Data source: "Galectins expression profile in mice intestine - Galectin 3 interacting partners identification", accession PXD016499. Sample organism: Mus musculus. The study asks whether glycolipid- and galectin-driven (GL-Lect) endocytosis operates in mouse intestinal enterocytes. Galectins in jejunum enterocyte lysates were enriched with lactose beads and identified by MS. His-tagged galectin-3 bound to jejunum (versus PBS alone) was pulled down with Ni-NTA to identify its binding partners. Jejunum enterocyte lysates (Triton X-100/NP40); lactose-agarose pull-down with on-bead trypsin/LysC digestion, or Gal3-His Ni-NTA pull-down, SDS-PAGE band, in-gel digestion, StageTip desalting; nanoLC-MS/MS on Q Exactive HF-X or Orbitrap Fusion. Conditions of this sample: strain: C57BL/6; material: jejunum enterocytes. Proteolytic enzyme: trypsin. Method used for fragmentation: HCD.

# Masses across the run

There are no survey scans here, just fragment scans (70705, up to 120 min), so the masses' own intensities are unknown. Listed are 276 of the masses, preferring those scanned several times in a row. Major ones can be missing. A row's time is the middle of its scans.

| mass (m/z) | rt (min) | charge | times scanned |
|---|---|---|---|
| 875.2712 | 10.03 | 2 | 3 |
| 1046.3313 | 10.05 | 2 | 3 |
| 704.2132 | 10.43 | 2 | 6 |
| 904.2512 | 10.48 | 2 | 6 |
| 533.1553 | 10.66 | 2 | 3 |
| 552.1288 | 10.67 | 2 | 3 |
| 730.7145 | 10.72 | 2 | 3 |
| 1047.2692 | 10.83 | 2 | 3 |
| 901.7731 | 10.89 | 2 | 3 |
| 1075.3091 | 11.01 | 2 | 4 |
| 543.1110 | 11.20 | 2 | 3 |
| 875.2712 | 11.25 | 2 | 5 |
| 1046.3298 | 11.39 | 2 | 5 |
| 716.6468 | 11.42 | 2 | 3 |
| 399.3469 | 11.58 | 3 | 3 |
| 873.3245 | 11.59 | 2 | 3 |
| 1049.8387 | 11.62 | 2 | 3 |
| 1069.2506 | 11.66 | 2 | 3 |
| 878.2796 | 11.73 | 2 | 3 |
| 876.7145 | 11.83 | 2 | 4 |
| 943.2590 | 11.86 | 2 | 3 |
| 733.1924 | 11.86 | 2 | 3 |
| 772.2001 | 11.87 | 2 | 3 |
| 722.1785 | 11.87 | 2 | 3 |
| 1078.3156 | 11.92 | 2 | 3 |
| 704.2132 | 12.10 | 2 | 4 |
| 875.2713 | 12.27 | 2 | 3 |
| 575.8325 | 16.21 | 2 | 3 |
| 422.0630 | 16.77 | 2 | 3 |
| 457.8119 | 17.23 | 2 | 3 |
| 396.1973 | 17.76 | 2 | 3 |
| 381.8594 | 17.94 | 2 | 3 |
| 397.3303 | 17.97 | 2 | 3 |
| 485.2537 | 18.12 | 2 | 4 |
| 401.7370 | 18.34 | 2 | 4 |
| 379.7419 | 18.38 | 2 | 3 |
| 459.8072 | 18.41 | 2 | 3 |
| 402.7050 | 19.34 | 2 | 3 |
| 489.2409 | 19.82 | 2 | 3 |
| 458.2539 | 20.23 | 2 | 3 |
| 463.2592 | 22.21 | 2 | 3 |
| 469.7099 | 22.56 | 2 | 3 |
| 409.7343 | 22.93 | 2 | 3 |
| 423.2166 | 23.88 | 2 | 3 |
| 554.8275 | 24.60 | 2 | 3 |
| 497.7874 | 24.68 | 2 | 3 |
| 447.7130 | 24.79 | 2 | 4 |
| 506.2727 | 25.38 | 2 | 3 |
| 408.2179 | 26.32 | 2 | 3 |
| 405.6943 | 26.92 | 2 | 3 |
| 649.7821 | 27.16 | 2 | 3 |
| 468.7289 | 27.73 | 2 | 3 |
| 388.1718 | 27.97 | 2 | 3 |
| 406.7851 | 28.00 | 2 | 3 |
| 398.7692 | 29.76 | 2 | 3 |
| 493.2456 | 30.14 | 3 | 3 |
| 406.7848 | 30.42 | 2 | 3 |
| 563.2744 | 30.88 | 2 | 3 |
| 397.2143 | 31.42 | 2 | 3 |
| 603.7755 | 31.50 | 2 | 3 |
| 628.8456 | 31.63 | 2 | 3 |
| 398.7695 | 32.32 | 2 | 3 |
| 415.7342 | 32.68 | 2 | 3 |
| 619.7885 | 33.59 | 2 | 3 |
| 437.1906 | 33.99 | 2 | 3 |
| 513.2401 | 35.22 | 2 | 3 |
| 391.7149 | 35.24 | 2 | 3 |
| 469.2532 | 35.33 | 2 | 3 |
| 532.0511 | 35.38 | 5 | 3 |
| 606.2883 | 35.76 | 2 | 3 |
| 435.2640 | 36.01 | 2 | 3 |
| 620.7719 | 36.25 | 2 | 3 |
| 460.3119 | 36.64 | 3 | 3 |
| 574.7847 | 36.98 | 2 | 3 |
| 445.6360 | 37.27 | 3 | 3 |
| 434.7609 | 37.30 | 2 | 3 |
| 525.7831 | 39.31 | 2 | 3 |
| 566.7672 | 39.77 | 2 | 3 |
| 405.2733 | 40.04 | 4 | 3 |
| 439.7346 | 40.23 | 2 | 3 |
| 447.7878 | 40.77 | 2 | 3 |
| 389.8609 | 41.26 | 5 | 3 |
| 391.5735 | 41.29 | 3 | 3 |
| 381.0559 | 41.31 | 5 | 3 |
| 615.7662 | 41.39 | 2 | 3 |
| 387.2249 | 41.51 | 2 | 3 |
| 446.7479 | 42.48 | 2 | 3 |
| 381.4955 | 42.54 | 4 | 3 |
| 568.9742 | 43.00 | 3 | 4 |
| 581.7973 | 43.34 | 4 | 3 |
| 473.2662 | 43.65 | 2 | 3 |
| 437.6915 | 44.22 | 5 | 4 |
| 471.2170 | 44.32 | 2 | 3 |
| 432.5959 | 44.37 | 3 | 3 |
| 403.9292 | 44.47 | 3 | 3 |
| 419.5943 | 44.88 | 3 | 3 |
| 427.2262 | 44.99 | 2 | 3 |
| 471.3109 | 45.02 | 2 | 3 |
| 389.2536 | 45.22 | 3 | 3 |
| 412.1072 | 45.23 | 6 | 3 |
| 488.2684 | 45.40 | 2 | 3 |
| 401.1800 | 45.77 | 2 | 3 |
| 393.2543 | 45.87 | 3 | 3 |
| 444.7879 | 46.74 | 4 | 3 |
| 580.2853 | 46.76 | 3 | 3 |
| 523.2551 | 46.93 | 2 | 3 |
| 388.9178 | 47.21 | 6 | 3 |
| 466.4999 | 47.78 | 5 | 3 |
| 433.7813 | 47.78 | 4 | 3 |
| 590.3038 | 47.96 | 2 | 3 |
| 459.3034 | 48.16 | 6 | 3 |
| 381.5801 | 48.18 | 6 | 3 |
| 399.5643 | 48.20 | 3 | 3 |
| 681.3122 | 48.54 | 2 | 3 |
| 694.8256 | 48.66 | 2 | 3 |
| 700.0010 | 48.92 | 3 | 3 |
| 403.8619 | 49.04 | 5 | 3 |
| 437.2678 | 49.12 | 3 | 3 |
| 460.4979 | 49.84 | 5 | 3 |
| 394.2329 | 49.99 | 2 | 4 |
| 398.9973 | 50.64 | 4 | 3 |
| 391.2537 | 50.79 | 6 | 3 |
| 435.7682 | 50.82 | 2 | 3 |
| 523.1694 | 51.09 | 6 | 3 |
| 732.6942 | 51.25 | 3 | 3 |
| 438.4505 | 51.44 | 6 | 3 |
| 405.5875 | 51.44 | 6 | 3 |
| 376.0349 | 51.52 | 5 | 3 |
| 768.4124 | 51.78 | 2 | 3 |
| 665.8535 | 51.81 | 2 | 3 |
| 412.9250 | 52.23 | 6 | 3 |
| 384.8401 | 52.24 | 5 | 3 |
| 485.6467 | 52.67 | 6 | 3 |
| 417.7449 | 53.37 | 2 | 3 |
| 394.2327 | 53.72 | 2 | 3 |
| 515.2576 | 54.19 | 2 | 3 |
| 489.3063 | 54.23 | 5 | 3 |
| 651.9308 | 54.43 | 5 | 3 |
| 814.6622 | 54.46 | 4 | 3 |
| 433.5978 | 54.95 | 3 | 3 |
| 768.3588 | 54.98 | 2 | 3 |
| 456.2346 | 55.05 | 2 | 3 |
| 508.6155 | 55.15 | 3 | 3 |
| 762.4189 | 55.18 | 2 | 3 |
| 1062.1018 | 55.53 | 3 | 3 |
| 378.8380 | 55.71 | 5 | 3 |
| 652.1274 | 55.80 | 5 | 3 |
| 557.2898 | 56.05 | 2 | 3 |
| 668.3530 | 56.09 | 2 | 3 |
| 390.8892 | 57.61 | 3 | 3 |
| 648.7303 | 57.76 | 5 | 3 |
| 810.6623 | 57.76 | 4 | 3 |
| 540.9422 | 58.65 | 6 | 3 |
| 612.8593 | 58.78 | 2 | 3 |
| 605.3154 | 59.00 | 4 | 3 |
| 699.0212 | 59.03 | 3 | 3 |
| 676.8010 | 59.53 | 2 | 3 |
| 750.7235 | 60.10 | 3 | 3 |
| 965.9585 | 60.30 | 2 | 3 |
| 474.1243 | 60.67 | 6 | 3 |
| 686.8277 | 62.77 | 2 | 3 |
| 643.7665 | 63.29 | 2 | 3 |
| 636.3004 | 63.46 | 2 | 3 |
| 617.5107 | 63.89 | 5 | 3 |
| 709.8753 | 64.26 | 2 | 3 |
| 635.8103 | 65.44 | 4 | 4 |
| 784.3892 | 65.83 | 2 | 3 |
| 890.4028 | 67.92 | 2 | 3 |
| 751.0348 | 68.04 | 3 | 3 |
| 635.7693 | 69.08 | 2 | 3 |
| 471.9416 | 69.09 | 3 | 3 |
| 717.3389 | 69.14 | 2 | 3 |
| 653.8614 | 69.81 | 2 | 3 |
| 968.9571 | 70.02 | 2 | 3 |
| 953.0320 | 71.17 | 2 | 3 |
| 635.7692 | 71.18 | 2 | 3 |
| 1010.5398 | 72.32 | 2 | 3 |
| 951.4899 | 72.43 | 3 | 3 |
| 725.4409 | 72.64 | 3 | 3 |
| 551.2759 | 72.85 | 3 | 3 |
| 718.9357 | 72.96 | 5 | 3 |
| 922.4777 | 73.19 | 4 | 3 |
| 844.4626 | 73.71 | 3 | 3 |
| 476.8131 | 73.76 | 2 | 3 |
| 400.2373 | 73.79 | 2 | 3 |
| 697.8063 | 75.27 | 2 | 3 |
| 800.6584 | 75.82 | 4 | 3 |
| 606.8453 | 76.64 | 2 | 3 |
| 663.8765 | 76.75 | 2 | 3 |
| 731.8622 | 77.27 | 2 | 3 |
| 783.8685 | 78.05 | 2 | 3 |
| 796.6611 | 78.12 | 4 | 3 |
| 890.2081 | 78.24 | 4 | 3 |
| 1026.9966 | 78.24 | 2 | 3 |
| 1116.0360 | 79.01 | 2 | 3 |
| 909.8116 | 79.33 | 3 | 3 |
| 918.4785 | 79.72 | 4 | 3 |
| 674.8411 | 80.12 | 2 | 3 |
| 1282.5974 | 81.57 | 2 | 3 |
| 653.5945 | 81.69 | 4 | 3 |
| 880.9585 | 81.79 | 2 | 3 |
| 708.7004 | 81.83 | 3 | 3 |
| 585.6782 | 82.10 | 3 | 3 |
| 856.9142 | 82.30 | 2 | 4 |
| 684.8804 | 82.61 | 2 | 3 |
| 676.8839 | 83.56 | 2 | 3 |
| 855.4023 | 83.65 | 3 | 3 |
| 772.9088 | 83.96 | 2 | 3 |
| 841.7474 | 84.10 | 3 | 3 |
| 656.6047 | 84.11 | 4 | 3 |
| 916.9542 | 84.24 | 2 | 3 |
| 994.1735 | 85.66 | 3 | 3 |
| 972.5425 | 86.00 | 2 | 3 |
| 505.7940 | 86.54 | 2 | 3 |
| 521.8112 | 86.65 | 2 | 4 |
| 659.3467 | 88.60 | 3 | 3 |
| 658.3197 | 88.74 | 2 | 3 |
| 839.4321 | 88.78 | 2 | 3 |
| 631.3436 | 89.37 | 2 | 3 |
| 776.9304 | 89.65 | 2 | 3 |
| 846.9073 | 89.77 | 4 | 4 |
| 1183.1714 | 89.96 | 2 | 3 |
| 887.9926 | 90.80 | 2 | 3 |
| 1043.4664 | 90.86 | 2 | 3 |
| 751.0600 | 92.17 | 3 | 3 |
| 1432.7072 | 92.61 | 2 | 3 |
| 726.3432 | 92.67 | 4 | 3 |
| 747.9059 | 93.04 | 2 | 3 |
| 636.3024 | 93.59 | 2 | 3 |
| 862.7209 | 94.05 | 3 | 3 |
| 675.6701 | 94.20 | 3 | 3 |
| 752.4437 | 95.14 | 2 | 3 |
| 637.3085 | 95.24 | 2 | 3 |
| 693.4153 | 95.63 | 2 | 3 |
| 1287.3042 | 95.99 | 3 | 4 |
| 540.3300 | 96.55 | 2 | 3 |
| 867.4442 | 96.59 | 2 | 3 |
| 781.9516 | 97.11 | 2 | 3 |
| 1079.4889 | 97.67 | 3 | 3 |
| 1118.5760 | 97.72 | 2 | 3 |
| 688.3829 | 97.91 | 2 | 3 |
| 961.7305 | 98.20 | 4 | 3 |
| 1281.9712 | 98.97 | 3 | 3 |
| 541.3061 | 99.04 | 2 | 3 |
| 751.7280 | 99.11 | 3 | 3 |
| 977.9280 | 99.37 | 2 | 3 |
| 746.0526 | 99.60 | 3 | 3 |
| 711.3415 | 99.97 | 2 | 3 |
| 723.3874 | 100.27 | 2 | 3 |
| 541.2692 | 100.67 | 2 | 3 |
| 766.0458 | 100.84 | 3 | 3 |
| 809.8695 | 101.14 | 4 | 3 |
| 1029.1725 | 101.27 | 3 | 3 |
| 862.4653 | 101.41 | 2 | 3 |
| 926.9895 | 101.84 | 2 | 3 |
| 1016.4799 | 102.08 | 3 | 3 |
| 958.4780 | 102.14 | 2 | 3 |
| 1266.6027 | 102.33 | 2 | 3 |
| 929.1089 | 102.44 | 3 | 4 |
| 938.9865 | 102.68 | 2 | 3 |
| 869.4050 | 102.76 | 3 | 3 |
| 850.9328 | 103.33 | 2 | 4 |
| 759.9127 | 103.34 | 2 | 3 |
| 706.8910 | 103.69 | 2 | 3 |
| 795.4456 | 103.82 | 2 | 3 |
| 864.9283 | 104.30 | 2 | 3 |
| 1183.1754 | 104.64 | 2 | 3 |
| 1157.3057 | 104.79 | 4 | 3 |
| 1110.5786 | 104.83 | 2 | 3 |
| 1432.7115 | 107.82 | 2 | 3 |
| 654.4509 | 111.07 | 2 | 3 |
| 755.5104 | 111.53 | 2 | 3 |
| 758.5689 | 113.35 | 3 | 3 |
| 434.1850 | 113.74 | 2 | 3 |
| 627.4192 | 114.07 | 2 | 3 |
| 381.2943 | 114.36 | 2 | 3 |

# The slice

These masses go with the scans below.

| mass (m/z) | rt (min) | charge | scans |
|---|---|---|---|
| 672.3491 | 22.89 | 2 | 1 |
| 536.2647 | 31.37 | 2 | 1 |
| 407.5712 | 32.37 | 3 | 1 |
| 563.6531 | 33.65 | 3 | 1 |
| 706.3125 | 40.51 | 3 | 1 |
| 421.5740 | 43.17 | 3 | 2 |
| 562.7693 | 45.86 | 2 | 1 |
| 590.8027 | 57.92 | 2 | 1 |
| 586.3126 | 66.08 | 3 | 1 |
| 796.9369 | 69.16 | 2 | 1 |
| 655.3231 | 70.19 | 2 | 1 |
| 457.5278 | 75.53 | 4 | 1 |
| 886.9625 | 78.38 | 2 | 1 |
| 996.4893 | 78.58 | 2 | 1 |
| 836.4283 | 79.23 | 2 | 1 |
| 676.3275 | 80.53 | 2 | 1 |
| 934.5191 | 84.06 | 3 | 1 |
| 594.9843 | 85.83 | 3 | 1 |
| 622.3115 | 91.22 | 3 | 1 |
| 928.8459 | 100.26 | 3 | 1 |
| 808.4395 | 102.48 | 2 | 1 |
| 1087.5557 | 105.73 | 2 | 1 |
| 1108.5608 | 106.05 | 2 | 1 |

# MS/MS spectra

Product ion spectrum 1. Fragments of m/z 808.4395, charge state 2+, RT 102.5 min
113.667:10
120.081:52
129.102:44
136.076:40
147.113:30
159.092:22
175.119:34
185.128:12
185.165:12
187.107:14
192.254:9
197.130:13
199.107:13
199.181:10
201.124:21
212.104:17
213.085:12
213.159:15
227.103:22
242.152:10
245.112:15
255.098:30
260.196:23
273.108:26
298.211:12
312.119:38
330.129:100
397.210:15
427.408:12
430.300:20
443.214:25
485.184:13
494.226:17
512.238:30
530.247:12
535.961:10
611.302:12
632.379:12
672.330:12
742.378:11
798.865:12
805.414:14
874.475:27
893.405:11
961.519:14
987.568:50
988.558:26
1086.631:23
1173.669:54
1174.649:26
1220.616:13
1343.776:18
Top candidate: [Acetyl]-TEGLSVLNQAMAVIK
ID confidence: fair, 80%
What each peak is: b3+ (330.129); y11+ (1173.669); y9+ (987.568); y1-H2O+ (129.102); b3-H2O+ (312.119); y1+ (147.113); b5-H2O+ (512.238); b2-H2O+ (255.098); y8+ (874.475); b2+ (273.108); b4+ (443.214); y2+ (260.196); y10+ (1086.631); int(LS) (201.124); y4+ (430.300); y13+ (1343.776); int(VL) (213.159); a2+ (245.112); int(SV) (187.107); int(VL-CO) (185.165); b5+ (530.247); y6+ (632.379); b6-H2O+ (611.302)

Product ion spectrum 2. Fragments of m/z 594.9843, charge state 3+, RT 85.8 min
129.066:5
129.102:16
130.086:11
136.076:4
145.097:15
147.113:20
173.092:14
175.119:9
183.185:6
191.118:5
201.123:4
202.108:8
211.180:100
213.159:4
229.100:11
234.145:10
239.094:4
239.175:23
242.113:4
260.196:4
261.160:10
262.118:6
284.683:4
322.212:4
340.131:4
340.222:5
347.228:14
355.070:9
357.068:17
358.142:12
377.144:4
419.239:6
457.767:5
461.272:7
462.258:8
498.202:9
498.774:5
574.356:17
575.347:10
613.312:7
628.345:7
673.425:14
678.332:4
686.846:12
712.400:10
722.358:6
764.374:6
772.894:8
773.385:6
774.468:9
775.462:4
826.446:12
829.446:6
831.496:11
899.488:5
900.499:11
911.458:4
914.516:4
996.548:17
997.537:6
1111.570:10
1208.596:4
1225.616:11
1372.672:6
Top candidate: [Delta:H(2)C(2)]-VITAFNDGLNHLDSLK
ID confidence: fair, 80%
What each peak is: a2+ (211.180); b2+ (239.175); y1+ (147.113); y9+ (996.548); y1-H2O+ (129.102); int(TA-CO) (145.097); int(TA) (173.092); y3+ (347.228); y7+ (826.446); y12++ (686.846); y1-NH3+ (130.086); y11+ (1225.616); y10+ (1111.570); y5+ (575.347); y6+ (712.400); y14++ (772.894); y4+ (462.258); y11++ (613.312); y13++ (722.358); int(FN) (262.118); y12+ (1372.672); y14-NH3++ (764.374); y15++ (829.446); b3+ (340.222); y9++ (498.774); y2+ (260.196); int(FND) (377.144); int(SL) (201.123); b11+ (1208.596); y12-NH3++ (678.332); b3-H2O+ (322.212)

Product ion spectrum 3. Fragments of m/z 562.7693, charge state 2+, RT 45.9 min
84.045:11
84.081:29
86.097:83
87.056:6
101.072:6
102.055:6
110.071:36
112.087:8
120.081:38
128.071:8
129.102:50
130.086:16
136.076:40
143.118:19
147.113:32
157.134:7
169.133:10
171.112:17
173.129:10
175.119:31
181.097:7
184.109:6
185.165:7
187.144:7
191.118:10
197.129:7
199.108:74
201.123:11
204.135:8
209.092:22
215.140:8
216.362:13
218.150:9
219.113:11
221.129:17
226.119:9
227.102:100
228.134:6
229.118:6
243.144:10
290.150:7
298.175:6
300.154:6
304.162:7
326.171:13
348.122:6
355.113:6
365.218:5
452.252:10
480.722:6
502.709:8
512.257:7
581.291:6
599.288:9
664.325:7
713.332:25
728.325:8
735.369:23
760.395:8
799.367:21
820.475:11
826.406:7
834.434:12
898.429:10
Top candidate: [Delta:H(2)C(2)]-EAVAM[Oxidation]ESFAK
ID confidence: good, 85%
What each peak is: b2+ (227.102); a2+ (199.108); y1-H2O+ (129.102); immonium F (120.081); y1+ (147.113); immonium K-NH3 (84.081); y7-CH4SO+ (735.369); b2-H2O+ (209.092); y7+ (799.367); y1-NH3+ (130.086); b3+ (326.171); y8-CH4SO+ (834.434); y2-NH3+ (201.123); immonium E-H2O (84.045); y8+ (898.429); y4+ (452.252); y2+ (218.150); y6+ (728.325); a1+ (128.071); a3+ (298.175); immonium E (102.055); y5+ (581.291); int(AM[Oxidation]E) (348.122); y3+ (365.218)

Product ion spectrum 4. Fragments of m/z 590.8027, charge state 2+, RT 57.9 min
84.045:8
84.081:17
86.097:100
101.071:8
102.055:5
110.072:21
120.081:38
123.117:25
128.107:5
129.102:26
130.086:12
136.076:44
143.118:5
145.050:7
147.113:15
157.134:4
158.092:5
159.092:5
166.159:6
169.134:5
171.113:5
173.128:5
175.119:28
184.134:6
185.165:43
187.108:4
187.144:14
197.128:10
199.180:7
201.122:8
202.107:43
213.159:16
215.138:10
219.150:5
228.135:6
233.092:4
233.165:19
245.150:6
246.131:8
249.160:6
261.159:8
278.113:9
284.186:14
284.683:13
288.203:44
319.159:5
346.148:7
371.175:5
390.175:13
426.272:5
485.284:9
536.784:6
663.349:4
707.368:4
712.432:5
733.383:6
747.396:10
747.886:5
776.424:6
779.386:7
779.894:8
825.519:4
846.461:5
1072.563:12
Top candidate: YNAVTGEWLK
ID confidence: good, 90%
What each peak is: immonium L/I (86.097); immonium Y (136.076); y1-H2O+ (129.102); immonium K-NH3 (84.081); y1+ (147.113); y1-NH3+ (130.086); b2+ (278.113); immonium E-H2O (84.045); y6+ (733.383); immonium E (102.055); immonium W (159.092)

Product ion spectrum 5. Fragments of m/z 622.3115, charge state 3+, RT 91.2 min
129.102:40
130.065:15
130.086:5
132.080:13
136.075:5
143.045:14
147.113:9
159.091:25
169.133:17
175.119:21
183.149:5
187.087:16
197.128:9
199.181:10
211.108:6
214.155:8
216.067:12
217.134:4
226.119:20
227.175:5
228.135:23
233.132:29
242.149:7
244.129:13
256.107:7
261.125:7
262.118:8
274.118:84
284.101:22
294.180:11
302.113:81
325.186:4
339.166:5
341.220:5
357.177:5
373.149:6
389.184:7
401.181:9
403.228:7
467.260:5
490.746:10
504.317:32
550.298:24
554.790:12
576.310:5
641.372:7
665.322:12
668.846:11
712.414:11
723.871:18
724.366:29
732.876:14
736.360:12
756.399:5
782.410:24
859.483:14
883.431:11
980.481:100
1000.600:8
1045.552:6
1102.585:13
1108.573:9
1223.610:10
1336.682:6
Top candidate: DWVQLDKPFADFIDR
ID confidence: firm, 99%
What each peak is: y8+ (980.481); a2+ (274.118); b2+ (302.113); y12-NH3++ (724.366); immonium W (159.091); y4+ (550.298); y13++ (782.410); int(VQ) (228.135); b2-H2O+ (284.101); y1+ (175.119); y12-H2O++ (723.871); y12++ (732.876); int(DK) (244.129); y5+ (665.322); y9++ (554.790); y6+ (736.360); y7+ (883.431); y11++ (668.846); y10+ (1223.610); y8++ (490.746); b3+ (401.181); y9+ (1108.573); int(QL-CO) (214.155); y3+ (403.228); int(QL) (242.149); y11+ (1336.682); int(QLD) (357.177); int(VQL) (341.220)
Probable co-eluting peptide: M[Oxidation]LQFNLGWFAHPIFK/3 at m/z 622.32, with y1+ (147.113); b2+ (261.125); y2+ (294.180); b3+ (389.184); y4+ (504.317); y5+ (641.372); y6+ (712.414); y7+ (859.483); y8+ (1045.552); y9+ (1102.585)

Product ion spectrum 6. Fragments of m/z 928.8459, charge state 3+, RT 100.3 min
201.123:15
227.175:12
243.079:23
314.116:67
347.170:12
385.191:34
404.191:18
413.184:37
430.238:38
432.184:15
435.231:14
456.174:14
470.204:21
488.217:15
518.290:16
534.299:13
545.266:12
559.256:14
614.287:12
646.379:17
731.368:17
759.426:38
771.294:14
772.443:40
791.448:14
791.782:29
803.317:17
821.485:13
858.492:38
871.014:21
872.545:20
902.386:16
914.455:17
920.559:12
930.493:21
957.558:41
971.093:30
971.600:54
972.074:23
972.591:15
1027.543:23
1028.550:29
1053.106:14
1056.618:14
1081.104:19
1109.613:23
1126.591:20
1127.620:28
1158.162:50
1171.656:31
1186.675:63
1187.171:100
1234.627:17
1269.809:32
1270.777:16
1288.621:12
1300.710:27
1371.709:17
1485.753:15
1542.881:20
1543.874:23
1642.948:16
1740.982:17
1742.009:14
Top candidate: C[Pyro-carbamidomethyl]VAVGPGGYTVVVC[Carbamidomethyl]IGQIVLLKDQKK
ID confidence: fair, 75%
What each peak is: y22++ 13C (1187.171); b3+ (314.116); y22++ (1186.675); y8+ (971.600); y21++ (1158.162); b4+ (413.184); a4+ (385.191); y11+ (1269.809); y17++ (971.093); y20++ (1109.613); y13+ 13C (1543.874); b2+ (243.079); b5+ (470.204); y15++ (871.014); y13+ (1542.881); y7+ (872.545); y19++ (1081.104); y5+ (646.379); y4+ (518.290); y14++ (821.485); y16++ (920.559)

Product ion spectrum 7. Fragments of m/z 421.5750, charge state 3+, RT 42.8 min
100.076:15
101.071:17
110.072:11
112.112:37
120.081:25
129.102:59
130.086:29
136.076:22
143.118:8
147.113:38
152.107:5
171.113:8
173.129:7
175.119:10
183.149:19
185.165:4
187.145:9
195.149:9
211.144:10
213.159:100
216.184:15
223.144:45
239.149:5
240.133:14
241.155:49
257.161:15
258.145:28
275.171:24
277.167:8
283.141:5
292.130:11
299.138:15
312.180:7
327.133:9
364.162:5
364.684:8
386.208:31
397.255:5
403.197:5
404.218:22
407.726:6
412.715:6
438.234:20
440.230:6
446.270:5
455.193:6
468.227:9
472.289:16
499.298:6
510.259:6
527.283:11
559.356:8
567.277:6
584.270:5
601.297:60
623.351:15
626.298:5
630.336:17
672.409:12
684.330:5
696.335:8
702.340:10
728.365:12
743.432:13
Top candidate: no confident match

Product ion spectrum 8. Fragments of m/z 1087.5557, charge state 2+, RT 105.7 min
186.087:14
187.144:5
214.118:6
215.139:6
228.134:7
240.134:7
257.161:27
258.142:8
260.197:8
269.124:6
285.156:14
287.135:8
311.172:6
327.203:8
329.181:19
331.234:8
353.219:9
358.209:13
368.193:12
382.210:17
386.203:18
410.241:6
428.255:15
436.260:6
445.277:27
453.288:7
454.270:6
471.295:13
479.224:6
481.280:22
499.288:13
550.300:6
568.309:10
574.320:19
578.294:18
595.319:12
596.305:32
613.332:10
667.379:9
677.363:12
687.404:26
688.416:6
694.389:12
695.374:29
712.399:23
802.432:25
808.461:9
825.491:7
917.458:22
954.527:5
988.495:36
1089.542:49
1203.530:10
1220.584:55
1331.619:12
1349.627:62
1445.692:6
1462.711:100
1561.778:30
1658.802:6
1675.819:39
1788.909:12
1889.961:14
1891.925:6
Top candidate: GAGVTLNVLEMTADDLENALK
ID confidence: firm, 99%
What each peak is: y13+ (1462.711); y12+ (1349.627); y11+ (1220.584); y10+ (1089.542); y15+ (1675.819); y9+ (988.495); b7-NH3+ (596.305); y14+ (1561.778); b8-NH3+ (695.374); a4+ (257.161); y4+ (445.277); y6+ (687.404); y7+ (802.432); b8+ (712.399); b6-H2O+ (481.280); y8+ (917.458); int(TLN) (329.181); y5+ (574.320); b5+ (386.203); y4-NH3+ (428.255); b3+ (186.087); y17+ (1889.961); b4+ (285.156); b6+ (499.288); a6+ (471.295); a5+ (358.209); b5-H2O+ (368.193); b7-H2O+ (595.319); b8-H2O+ (694.389); y16+ (1788.909); y12-H2O+ (1331.619); b7+ (613.332); b9-NH3+ (808.461); y2+ (260.197); int(LNV) (327.203); y3+ (331.234); b9+ (825.491); int(LN) (228.134); y13-NH3+ (1445.692); int(TL) (215.139); int(TLN-H2O) (311.172); y15-NH3+ (1658.802); int(NV) (214.118); int(TL-CO) (187.144); b10+ (954.527)

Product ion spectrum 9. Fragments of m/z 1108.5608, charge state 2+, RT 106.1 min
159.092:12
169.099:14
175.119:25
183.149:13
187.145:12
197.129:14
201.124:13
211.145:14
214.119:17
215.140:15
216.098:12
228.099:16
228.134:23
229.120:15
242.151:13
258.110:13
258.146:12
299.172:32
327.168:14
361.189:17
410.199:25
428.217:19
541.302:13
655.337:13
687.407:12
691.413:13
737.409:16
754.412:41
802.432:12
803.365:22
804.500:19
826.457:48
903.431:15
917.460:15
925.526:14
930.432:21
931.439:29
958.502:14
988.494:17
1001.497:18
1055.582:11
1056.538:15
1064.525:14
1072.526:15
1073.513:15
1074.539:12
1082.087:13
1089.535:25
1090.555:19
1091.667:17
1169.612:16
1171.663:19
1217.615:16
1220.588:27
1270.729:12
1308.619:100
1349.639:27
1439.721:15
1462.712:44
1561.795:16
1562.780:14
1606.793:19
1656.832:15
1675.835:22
Compared with scan 8, the neutral mass is about 42.01 Da heavier. Shared peaks include that scan's y8+, y9+, y10+, y11+, y12+, y13+, y14+ and y15+. Shifted by that mass: scan 8's b3+ to 228.099, b4+ to 327.168, b5+ to 428.217, b6+ to 541.302, b7+ to 655.337.
Top candidate: [Acetyl]-GAGVTLNVLEMTADDLENALK
ID confidence: good, 90%
What each peak is: y13+ (1462.712); b8+ (754.412); a4+ (299.172); y11+ (1220.588); y12+ (1349.639); y10+ (1089.535); b5-H2O+ (410.199); int(AGV) (228.134); y15+ (1675.835); b5+ (428.217); y9+ (988.494); b3+ (228.099); y14+ (1561.795); y10-NH3+ (1072.526); y8+ (917.460); b4+ (327.168); b7+ (655.337); b6+ (541.302); y7+ (802.432); y6+ (687.407); int(GVT) (258.146)

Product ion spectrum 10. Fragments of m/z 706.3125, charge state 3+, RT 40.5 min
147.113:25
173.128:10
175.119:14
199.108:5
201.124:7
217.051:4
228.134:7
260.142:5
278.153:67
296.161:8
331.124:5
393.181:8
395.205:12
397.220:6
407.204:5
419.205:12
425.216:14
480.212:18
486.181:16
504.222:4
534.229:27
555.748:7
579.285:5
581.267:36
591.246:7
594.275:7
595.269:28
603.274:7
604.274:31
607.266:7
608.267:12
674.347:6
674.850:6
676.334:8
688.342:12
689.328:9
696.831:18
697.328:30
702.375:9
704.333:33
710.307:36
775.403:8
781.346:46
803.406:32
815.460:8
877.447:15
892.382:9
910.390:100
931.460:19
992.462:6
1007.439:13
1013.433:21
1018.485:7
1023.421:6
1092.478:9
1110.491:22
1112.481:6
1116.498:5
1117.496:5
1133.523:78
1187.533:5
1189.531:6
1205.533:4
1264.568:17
Top candidate: SISHPESGDPPTMAEGEGYR
ID confidence: firm, 99%
What each peak is: b9+ (910.390); y7+ (781.346); y5+ (581.267); y6+ (710.307); y11++ (604.274); y11-H2O++ (595.269); y10+ (1110.491); y9+ (1013.433); int(PESGD) (486.181); y1+ (175.119); b4+ (425.216); b10+ (1007.439); y3+ (395.205); a2+ (173.128); b9-H2O+ (892.382); y10-H2O+ (1092.478); int(PPT) (296.161); y10++ (555.748); b2+ (201.124); b12-H2O++ (594.275); b12++ (603.274); a4+ (397.220); y11-H2O+ (1189.531); b12-H2O+ (1187.533); int(PT) (199.108); b4-H2O+ (407.204); b12+ (1205.533); b10++ (504.222)
Probable co-eluting peptide: RFDDAVVQSDMK/2 at m/z 705.84, with y1+ (147.113); y2+ (278.153); y3+ (393.181); b3+ (419.205); y4+ (480.212); b4+ (534.229); y5+ (608.267); b6+ (704.333); b7+ (803.406); y8+ (877.447); b8+ (931.460); b10+ (1133.523); b11+ (1264.568)

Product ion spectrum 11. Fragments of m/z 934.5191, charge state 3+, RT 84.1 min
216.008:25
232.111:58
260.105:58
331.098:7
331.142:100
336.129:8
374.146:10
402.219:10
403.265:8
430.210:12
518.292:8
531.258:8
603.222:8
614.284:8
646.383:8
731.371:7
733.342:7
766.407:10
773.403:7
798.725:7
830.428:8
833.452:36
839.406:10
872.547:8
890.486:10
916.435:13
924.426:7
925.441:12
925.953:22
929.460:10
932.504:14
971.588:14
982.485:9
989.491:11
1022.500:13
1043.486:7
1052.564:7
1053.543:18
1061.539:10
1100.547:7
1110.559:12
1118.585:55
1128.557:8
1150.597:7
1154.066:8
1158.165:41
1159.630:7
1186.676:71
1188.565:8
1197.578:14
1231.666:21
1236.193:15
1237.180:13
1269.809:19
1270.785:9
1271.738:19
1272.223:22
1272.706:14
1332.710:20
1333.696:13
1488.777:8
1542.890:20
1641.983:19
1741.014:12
Top candidate: C[Carbamidomethyl]VAVGPGGYTVVVC[Carbamidomethyl]IGQIVLLKDQKK
ID confidence: good, 90%
What each peak is: b3+ (331.142); y22++ (1186.676); b2+ (260.105); a2+ (232.111); y21++ (1158.165); y13+ (1542.890); y11+ (1269.809); y14+ (1641.983); y24++ (1271.738); y23++ (1236.193); b4+ (430.210); y15+ (1741.014); y5+ (646.383); y7+ (872.547); y3+ (403.265); y4+ (518.292); b11-H2O+ (1043.486)

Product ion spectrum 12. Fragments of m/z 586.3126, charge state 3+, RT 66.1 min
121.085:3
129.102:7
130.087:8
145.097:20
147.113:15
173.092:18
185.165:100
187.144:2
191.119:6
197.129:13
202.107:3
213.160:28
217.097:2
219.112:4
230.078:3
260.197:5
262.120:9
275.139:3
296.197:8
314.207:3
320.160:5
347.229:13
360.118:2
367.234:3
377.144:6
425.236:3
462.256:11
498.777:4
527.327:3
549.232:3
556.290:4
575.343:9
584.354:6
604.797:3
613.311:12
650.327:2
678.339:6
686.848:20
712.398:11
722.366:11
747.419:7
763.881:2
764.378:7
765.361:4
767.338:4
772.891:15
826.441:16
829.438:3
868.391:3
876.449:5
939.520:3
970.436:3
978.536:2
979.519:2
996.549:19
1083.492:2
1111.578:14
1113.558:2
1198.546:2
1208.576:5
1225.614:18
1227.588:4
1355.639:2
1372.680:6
Top candidate: VITAFNDGLNHLDSLK
ID confidence: firm, 99%
What each peak is: a2+ (185.165); b2+ (213.160); int(TA-CO) (145.097); y12++ (686.848); y9+ (996.549); y11+ (1225.614); int(TA) (173.092); y7+ (826.441); y1+ (147.113); y14++ (772.891); y10+ (1111.578); y3+ (347.229); y11++ (613.311); y4+ (462.256); y13++ (722.366); y6+ (712.398); y5+ (575.343); int(FN) (262.120); y1-NH3+ (130.087); b3-H2O+ (296.197); y1-H2O+ (129.102); y14-NH3++ (764.378); int(FND) (377.144); y12-NH3++ (678.339); int(AF-CO) (191.119); y12+ (1372.680); y11-NH3+ (1208.576); y2+ (260.197); int(TAF) (320.160); y9++ (498.777); int(AF) (219.112); y10++ (556.290); b3+ (314.207); b4-H2O+ (367.234); y11-NH3++ (604.797); y8+ (939.520); int(ND) (230.078); y15++ (829.438); y14-H2O++ (763.881); y9-H2O+ (978.536); y9-NH3+ (979.519)

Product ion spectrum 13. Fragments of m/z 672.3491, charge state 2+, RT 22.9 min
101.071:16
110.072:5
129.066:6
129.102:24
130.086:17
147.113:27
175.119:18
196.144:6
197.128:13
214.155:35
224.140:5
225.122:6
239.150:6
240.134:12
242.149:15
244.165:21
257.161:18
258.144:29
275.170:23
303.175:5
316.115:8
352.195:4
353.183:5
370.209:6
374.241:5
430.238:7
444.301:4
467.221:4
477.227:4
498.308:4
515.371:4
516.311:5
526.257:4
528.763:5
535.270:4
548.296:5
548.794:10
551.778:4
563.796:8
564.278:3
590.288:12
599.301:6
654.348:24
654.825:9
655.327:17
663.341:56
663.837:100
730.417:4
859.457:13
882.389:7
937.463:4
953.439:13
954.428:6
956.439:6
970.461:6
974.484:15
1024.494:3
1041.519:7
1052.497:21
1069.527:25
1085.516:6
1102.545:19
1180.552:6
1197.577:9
Top candidate: QLQDEREAVQK
ID confidence: firm, 99%
What each peak is: parent-NH3++ (663.837); parent-H2O++ (663.341); a2+ (214.155); y2-NH3+ (258.144); y1+ (147.113); b9+ (1069.527); y1-H2O+ (129.102); y2+ (275.170); b9-NH3+ (1052.497); y9+ (1102.545); y2-H2O+ (257.161); y1-NH3+ (130.086); a1+ (101.071); y8+ (974.484); b2+ (242.149); b8-NH3+ (953.439); y7+ (859.457); b10-H2O++ (590.288); b10+ (1197.577); y7++ (430.238); b7-NH3+ (882.389); b8+ (970.461); b10-NH3+ (1180.552); b10++ (599.301); b2-NH3+ (225.122); b3+ (370.209); y9-NH3+ (1085.516); b3-NH3+ (353.183); y3+ (374.241); b2-H2O+ (224.140); b4-H2O+ (467.221); b9-H2O++ (526.257); b3-H2O+ (352.195); y6+ (730.417); y9++ (551.778); b8-NH3++ (477.227); b9++ (535.270)

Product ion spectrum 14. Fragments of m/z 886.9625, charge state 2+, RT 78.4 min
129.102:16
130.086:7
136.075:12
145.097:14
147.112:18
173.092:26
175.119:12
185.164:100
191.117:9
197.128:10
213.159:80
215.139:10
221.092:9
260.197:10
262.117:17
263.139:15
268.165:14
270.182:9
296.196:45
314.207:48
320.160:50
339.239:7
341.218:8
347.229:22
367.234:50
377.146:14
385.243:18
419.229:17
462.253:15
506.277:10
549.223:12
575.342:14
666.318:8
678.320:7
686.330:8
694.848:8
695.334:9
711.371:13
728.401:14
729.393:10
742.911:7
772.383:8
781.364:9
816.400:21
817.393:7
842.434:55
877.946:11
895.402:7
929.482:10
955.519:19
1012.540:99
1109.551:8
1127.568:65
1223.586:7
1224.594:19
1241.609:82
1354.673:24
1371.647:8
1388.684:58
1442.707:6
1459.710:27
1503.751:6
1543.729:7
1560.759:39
Against scan 12, the neutral mass is about 15.99 Da heavier. Recurring here: that scan's b2+, b3+, y1+, y2+, y3+, y4+ and y5+. Moved by the same mass: that scan's y6+ to 728.401, y7+ to 842.434, y8+ to 955.519, y9+ to 1012.540, y10+ to 1127.568.
Top candidate: VITAFNDGLNH[Oxidation]LDSLK
ID confidence: good, 90%
What each peak is: a2+ (185.164); y9+ (1012.540); y11+ (1241.609); b2+ (213.159); y10+ (1127.568); y12+ (1388.684); y7+ (842.434); b4-H2O+ (367.234); int(TAF) (320.160); b3+ (314.207); b3-H2O+ (296.196); y14+ (1560.759); y13+ (1459.710); int(TA) (173.092); y3+ (347.229); y8+ (955.519); y11-NH3+ (1224.594); y1+ (147.112); b4+ (385.243); int(FN) (262.117); y1-H2O+ (129.102); y4+ (462.253); y6+ (728.401); int(FND) (377.146); y5+ (575.342); int(TA-CO) (145.097); y6-NH3+ (711.371); parent-H2O++ (877.946); int(IT-H2O) (197.128); int(IT) (215.139); y2+ (260.197); y12-NH3++ (686.330); y12++ (694.848); y12-NH3+ (1371.647); y10-H2O+ (1109.551); y11-H2O+ (1223.586); y1-NH3+ (130.086); y14-NH3+ (1543.729)

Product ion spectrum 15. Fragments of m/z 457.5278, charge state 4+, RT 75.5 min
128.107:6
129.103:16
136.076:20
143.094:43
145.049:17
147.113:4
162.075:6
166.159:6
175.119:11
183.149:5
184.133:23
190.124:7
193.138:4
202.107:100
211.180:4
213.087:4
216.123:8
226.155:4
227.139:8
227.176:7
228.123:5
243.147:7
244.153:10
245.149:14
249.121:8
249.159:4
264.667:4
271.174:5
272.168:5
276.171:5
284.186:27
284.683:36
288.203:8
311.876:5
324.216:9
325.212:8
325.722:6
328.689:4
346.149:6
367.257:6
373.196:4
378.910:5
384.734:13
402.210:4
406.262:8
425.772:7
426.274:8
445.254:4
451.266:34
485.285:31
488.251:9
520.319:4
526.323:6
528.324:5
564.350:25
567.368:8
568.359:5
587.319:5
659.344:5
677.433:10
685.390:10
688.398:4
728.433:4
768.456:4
Top candidate: KFPDVPKPLQILYIR
ID confidence: firm, 99%
What each peak is: y3+ (451.266); y4+ (564.350); immonium Y (136.076); y1+ (175.119); y5+ (677.433); b4+ (488.251); y2+ (288.203); b5+ (587.319); y2-NH3+ (271.174); b2+ (276.171)

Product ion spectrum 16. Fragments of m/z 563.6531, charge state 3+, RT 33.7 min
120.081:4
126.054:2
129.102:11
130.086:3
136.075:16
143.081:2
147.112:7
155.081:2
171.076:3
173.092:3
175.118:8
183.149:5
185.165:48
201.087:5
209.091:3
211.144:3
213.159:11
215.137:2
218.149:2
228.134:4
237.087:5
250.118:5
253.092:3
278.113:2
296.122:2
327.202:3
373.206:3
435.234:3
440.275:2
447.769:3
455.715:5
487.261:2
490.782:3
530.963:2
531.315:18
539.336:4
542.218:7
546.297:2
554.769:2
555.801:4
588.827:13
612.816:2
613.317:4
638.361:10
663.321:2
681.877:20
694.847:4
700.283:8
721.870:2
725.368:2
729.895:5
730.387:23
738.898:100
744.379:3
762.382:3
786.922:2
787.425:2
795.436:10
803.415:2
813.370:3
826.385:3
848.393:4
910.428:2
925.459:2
Top candidate: VINSVDIKQTRPYR
ID confidence: firm, 99%
What each peak is: y12++ (738.898); a2+ (185.165); y12-NH3++ (730.387); y11++ (681.877); y8++ (531.315); immonium Y (136.075); y9++ (588.827); b2+ (213.159); y10++ (638.361); y13++ (795.436); y1+ (175.118); y12-H2O++ (729.895); int(IN) (228.134); b3+ (327.202); y3+ (435.234); y6-NH3+ (803.415); y13-NH3++ 13C (787.425); y13-NH3++ (786.922)

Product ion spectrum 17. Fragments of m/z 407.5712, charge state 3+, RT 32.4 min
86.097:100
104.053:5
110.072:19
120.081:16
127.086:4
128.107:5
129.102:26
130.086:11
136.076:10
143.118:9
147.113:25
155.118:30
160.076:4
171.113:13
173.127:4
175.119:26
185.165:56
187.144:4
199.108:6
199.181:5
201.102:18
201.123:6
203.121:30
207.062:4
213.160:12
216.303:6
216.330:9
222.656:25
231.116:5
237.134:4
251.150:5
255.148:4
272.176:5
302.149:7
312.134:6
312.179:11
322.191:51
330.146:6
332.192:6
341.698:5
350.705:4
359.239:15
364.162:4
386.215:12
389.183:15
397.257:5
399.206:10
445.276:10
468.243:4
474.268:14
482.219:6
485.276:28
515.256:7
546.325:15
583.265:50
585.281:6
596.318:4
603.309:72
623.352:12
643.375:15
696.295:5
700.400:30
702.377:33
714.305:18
Top candidate: KQLDLPEHLK
ID confidence: good, 90%
What each peak is: immonium L/I (86.097); b4+ (485.276); y1-H2O+ (129.102); y1+ (147.113); immonium H (110.072); b2-H2O++ (120.081); y8-NH3++ (474.268); y5+ (623.352); y5++ (312.179); y1-NH3+ (130.086); y3+ (397.257); int(PEH) (364.162); b4-NH3+ (468.243)

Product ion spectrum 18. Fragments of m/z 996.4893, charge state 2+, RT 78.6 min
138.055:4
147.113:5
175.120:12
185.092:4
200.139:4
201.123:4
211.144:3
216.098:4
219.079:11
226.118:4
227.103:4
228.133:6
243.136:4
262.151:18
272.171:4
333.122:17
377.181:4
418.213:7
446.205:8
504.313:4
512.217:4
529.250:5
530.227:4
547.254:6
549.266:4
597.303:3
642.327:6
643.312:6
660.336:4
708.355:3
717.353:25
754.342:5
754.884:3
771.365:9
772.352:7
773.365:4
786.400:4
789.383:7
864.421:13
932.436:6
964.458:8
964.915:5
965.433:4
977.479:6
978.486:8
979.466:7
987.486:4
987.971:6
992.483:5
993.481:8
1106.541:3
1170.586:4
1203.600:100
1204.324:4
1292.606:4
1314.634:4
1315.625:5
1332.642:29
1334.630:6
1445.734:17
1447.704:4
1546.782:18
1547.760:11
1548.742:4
Top candidate: AM[Oxidation]NLTLEPEIFPAATDSR
ID confidence: firm, 99%
What each peak is: y11+ (1203.600); y12+ (1332.642); y7+ (717.353); y2+ (262.151); y14+ (1546.782); y13+ (1445.734); b3+ (333.122); y8+ (864.421); y1+ (175.120); b2+ (219.079); b7-H2O+ (771.365); b4+ (446.205); b7-NH3+ (772.352); a4+ (418.213); b7+ (789.383); b6-H2O+ (642.327); b5+ (547.254); int(NL) (228.133); b6-NH3+ (643.312); parent-NH3++ (987.971); b5-H2O+ (529.250); y12-NH3+ (1315.625); b6+ (660.336); parent-H2O++ (987.486); int(EP) (227.103); int(LE) (243.136); b5-NH3+ (530.227); y12-H2O+ (1314.634); int(NL-CO) (200.139); y5+ (549.266); y3+ (377.181); y10+ (1106.541)

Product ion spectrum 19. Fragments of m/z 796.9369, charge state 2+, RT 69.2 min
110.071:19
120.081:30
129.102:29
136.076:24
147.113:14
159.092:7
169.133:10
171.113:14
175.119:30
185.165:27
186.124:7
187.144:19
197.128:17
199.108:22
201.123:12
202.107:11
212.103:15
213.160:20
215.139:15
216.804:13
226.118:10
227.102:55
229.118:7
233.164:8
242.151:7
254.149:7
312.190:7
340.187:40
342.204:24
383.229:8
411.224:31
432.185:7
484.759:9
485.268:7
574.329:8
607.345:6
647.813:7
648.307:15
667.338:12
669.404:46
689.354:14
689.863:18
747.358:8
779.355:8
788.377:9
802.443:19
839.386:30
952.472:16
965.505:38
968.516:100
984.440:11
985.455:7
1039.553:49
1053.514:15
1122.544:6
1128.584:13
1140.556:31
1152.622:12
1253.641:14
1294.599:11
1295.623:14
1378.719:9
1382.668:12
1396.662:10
Top candidate: TLPEIAPSDPVQIGR
ID confidence: firm, 99%
What each peak is: y9+ (968.516); y10+ (1039.553); y6+ (669.404); int(LPE) (340.187); int(PEIA) (411.224); y1+ (175.119); a2+ (187.144); y13++ (689.863); b2-H2O+ (197.128); b2+ (215.139); y11+ (1152.622); y13+ (1378.719); y9++ (484.759); b3+ (312.190); b6-H2O+ (607.345)

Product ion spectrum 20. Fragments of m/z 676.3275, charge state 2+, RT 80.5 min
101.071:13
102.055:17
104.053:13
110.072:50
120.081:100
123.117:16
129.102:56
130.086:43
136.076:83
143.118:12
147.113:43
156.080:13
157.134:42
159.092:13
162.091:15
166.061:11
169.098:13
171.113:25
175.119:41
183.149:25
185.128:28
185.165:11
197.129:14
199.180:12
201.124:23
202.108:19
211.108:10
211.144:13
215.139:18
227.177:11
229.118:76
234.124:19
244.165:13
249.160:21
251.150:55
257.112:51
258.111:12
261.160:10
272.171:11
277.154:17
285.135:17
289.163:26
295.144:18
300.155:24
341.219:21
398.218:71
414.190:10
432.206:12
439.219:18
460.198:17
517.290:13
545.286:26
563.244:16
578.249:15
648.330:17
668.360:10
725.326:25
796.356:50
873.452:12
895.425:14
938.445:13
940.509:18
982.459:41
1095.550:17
Top candidate: [Acetyl]-DVLSVAFSSDNR
ID confidence: fair, 75%
What each peak is: immonium F (120.081); a2+ (229.118); b2+ (257.112); y7+ (796.356); y9+ (982.459); y1+ (175.119); y2+ (289.163); y6+ (725.326); b4-H2O+ (439.219); y10+ (1095.550); y5+ (578.249); y8+ (895.425)

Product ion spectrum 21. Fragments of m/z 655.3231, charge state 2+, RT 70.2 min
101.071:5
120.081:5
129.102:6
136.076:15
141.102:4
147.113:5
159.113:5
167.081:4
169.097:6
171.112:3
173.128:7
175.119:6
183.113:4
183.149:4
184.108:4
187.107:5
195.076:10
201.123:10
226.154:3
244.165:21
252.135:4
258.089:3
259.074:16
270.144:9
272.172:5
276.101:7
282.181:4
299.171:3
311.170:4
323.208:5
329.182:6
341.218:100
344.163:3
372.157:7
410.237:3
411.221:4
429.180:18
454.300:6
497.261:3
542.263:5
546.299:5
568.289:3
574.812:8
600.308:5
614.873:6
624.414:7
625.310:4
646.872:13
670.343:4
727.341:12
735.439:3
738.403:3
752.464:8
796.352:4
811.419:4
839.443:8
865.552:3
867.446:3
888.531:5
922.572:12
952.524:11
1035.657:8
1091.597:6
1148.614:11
Top candidate: DVLSVAFSSDNR
ID confidence: tentative, 60%
What each peak is: y1+ (175.119); immonium F (120.081); a2+ (187.107); y7+ (796.352)

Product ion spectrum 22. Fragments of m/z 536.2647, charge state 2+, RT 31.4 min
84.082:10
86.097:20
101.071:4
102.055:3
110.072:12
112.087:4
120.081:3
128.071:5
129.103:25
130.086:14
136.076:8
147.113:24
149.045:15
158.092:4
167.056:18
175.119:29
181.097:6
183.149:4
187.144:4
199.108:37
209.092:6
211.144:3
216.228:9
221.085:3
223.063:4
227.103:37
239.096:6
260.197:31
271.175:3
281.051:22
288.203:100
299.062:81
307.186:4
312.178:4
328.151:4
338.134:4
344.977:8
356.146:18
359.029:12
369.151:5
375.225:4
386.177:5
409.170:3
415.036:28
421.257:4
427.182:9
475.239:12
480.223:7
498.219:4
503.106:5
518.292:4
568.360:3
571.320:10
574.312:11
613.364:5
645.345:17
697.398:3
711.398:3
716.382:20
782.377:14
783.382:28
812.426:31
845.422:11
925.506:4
Top candidate: [Delta:H(2)C(2)]-EAEAAVYHR
ID confidence: fair, 65%
What each peak is: b2+ (227.103); a2+ (199.108); y1+ (175.119); y6+ (716.382); b3+ (356.146); y5+ (645.345); y3+ (475.239); immonium H (110.072); y7+ (845.422); y4+ (574.312); b4+ (427.182); immonium Y (136.076); b2-H2O+ (209.092); a1+ (128.071); b3-H2O+ (338.134); y1-NH3+ (158.092); y2+ (312.178); a3+ (328.151); immonium R-NH3 (112.087); b5+ (498.219); immonium E (102.055); b4-H2O+ (409.170)

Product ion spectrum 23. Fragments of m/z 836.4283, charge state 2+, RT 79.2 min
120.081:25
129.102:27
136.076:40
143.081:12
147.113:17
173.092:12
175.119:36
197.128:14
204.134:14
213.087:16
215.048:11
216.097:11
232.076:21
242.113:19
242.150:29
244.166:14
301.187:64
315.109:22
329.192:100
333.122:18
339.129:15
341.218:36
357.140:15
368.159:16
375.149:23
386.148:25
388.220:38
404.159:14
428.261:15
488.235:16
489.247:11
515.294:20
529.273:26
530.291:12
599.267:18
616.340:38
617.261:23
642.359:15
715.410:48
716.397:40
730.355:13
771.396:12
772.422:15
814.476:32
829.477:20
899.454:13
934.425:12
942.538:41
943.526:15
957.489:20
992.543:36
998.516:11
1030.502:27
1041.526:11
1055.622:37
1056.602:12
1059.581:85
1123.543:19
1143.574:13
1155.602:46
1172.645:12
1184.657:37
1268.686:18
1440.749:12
Top candidate: AC[Carbamidomethyl]TALYYLSQLSPGK
ID confidence: firm, 99%
What each peak is: y3+ (301.187); y10+ (1155.602); y7+ (716.397); immonium Y (136.076); y4+ (388.220); y9+ (992.543); y1-H2O+ (129.102); b4-H2O+ (386.148); b3-H2O+ (315.109); b2+ (232.076); y8+ (829.477); int(SPG) (242.113); b3+ (333.122); y11+ (1268.686); y1+ (147.113); b4+ (404.159); y2+ (204.134)
Probable co-eluting peptide: GFYYLMQELPQER/2 at m/z 837.40, with y1+ (175.119); b3+ (368.159); y4+ (529.273); y5+ (642.359); y6+ (771.396); y7+ (899.454); y8+ (1030.502); y9+ (1143.574)

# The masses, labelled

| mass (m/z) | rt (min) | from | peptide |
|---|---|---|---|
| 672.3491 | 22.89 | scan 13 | QLQDEREAVQK |
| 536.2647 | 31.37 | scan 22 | [Delta:H(2)C(2)]-EAEAAVYHR (uncertain) |
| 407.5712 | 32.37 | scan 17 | KQLDLPEHLK |
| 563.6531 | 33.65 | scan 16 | VINSVDIKQTRPYR |
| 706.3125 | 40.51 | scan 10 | SISHPESGDPPTMAEGEGYR |
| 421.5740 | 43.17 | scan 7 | unassigned |
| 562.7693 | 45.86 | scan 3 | [Delta:H(2)C(2)]-EAVAM[Oxidation]ESFAK |
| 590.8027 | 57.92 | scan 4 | YNAVTGEWLK |
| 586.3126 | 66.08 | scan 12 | VITAFNDGLNHLDSLK |
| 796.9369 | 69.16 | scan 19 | TLPEIAPSDPVQIGR |
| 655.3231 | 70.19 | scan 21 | DVLSVAFSSDNR (uncertain) |
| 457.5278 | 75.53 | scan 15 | KFPDVPKPLQILYIR |
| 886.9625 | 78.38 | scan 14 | VITAFNDGLNH[Oxidation]LDSLK |
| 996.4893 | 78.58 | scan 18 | AM[Oxidation]NLTLEPEIFPAATDSR |
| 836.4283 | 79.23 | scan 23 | AC[Carbamidomethyl]TALYYLSQLSPGK |
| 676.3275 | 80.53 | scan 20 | [Acetyl]-DVLSVAFSSDNR (uncertain) |
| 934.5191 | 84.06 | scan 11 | C[Carbamidomethyl]VAVGPGGYTVVVC[Carbamidomethyl]IGQIVLLKDQKK |
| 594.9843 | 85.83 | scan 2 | [Delta:H(2)C(2)]-VITAFNDGLNHLDSLK (uncertain) |
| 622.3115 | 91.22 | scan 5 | DWVQLDKPFADFIDR |
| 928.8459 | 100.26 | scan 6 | C[Pyro-carbamidomethyl]VAVGPGGYTVVVC[Carbamidomethyl]IGQIVLLKDQKK (uncertain) |
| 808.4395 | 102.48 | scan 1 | [Acetyl]-TEGLSVLNQAMAVIK (uncertain) |
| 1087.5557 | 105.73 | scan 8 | GAGVTLNVLEMTADDLENALK |
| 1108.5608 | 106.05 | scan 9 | [Acetyl]-GAGVTLNVLEMTADDLENALK |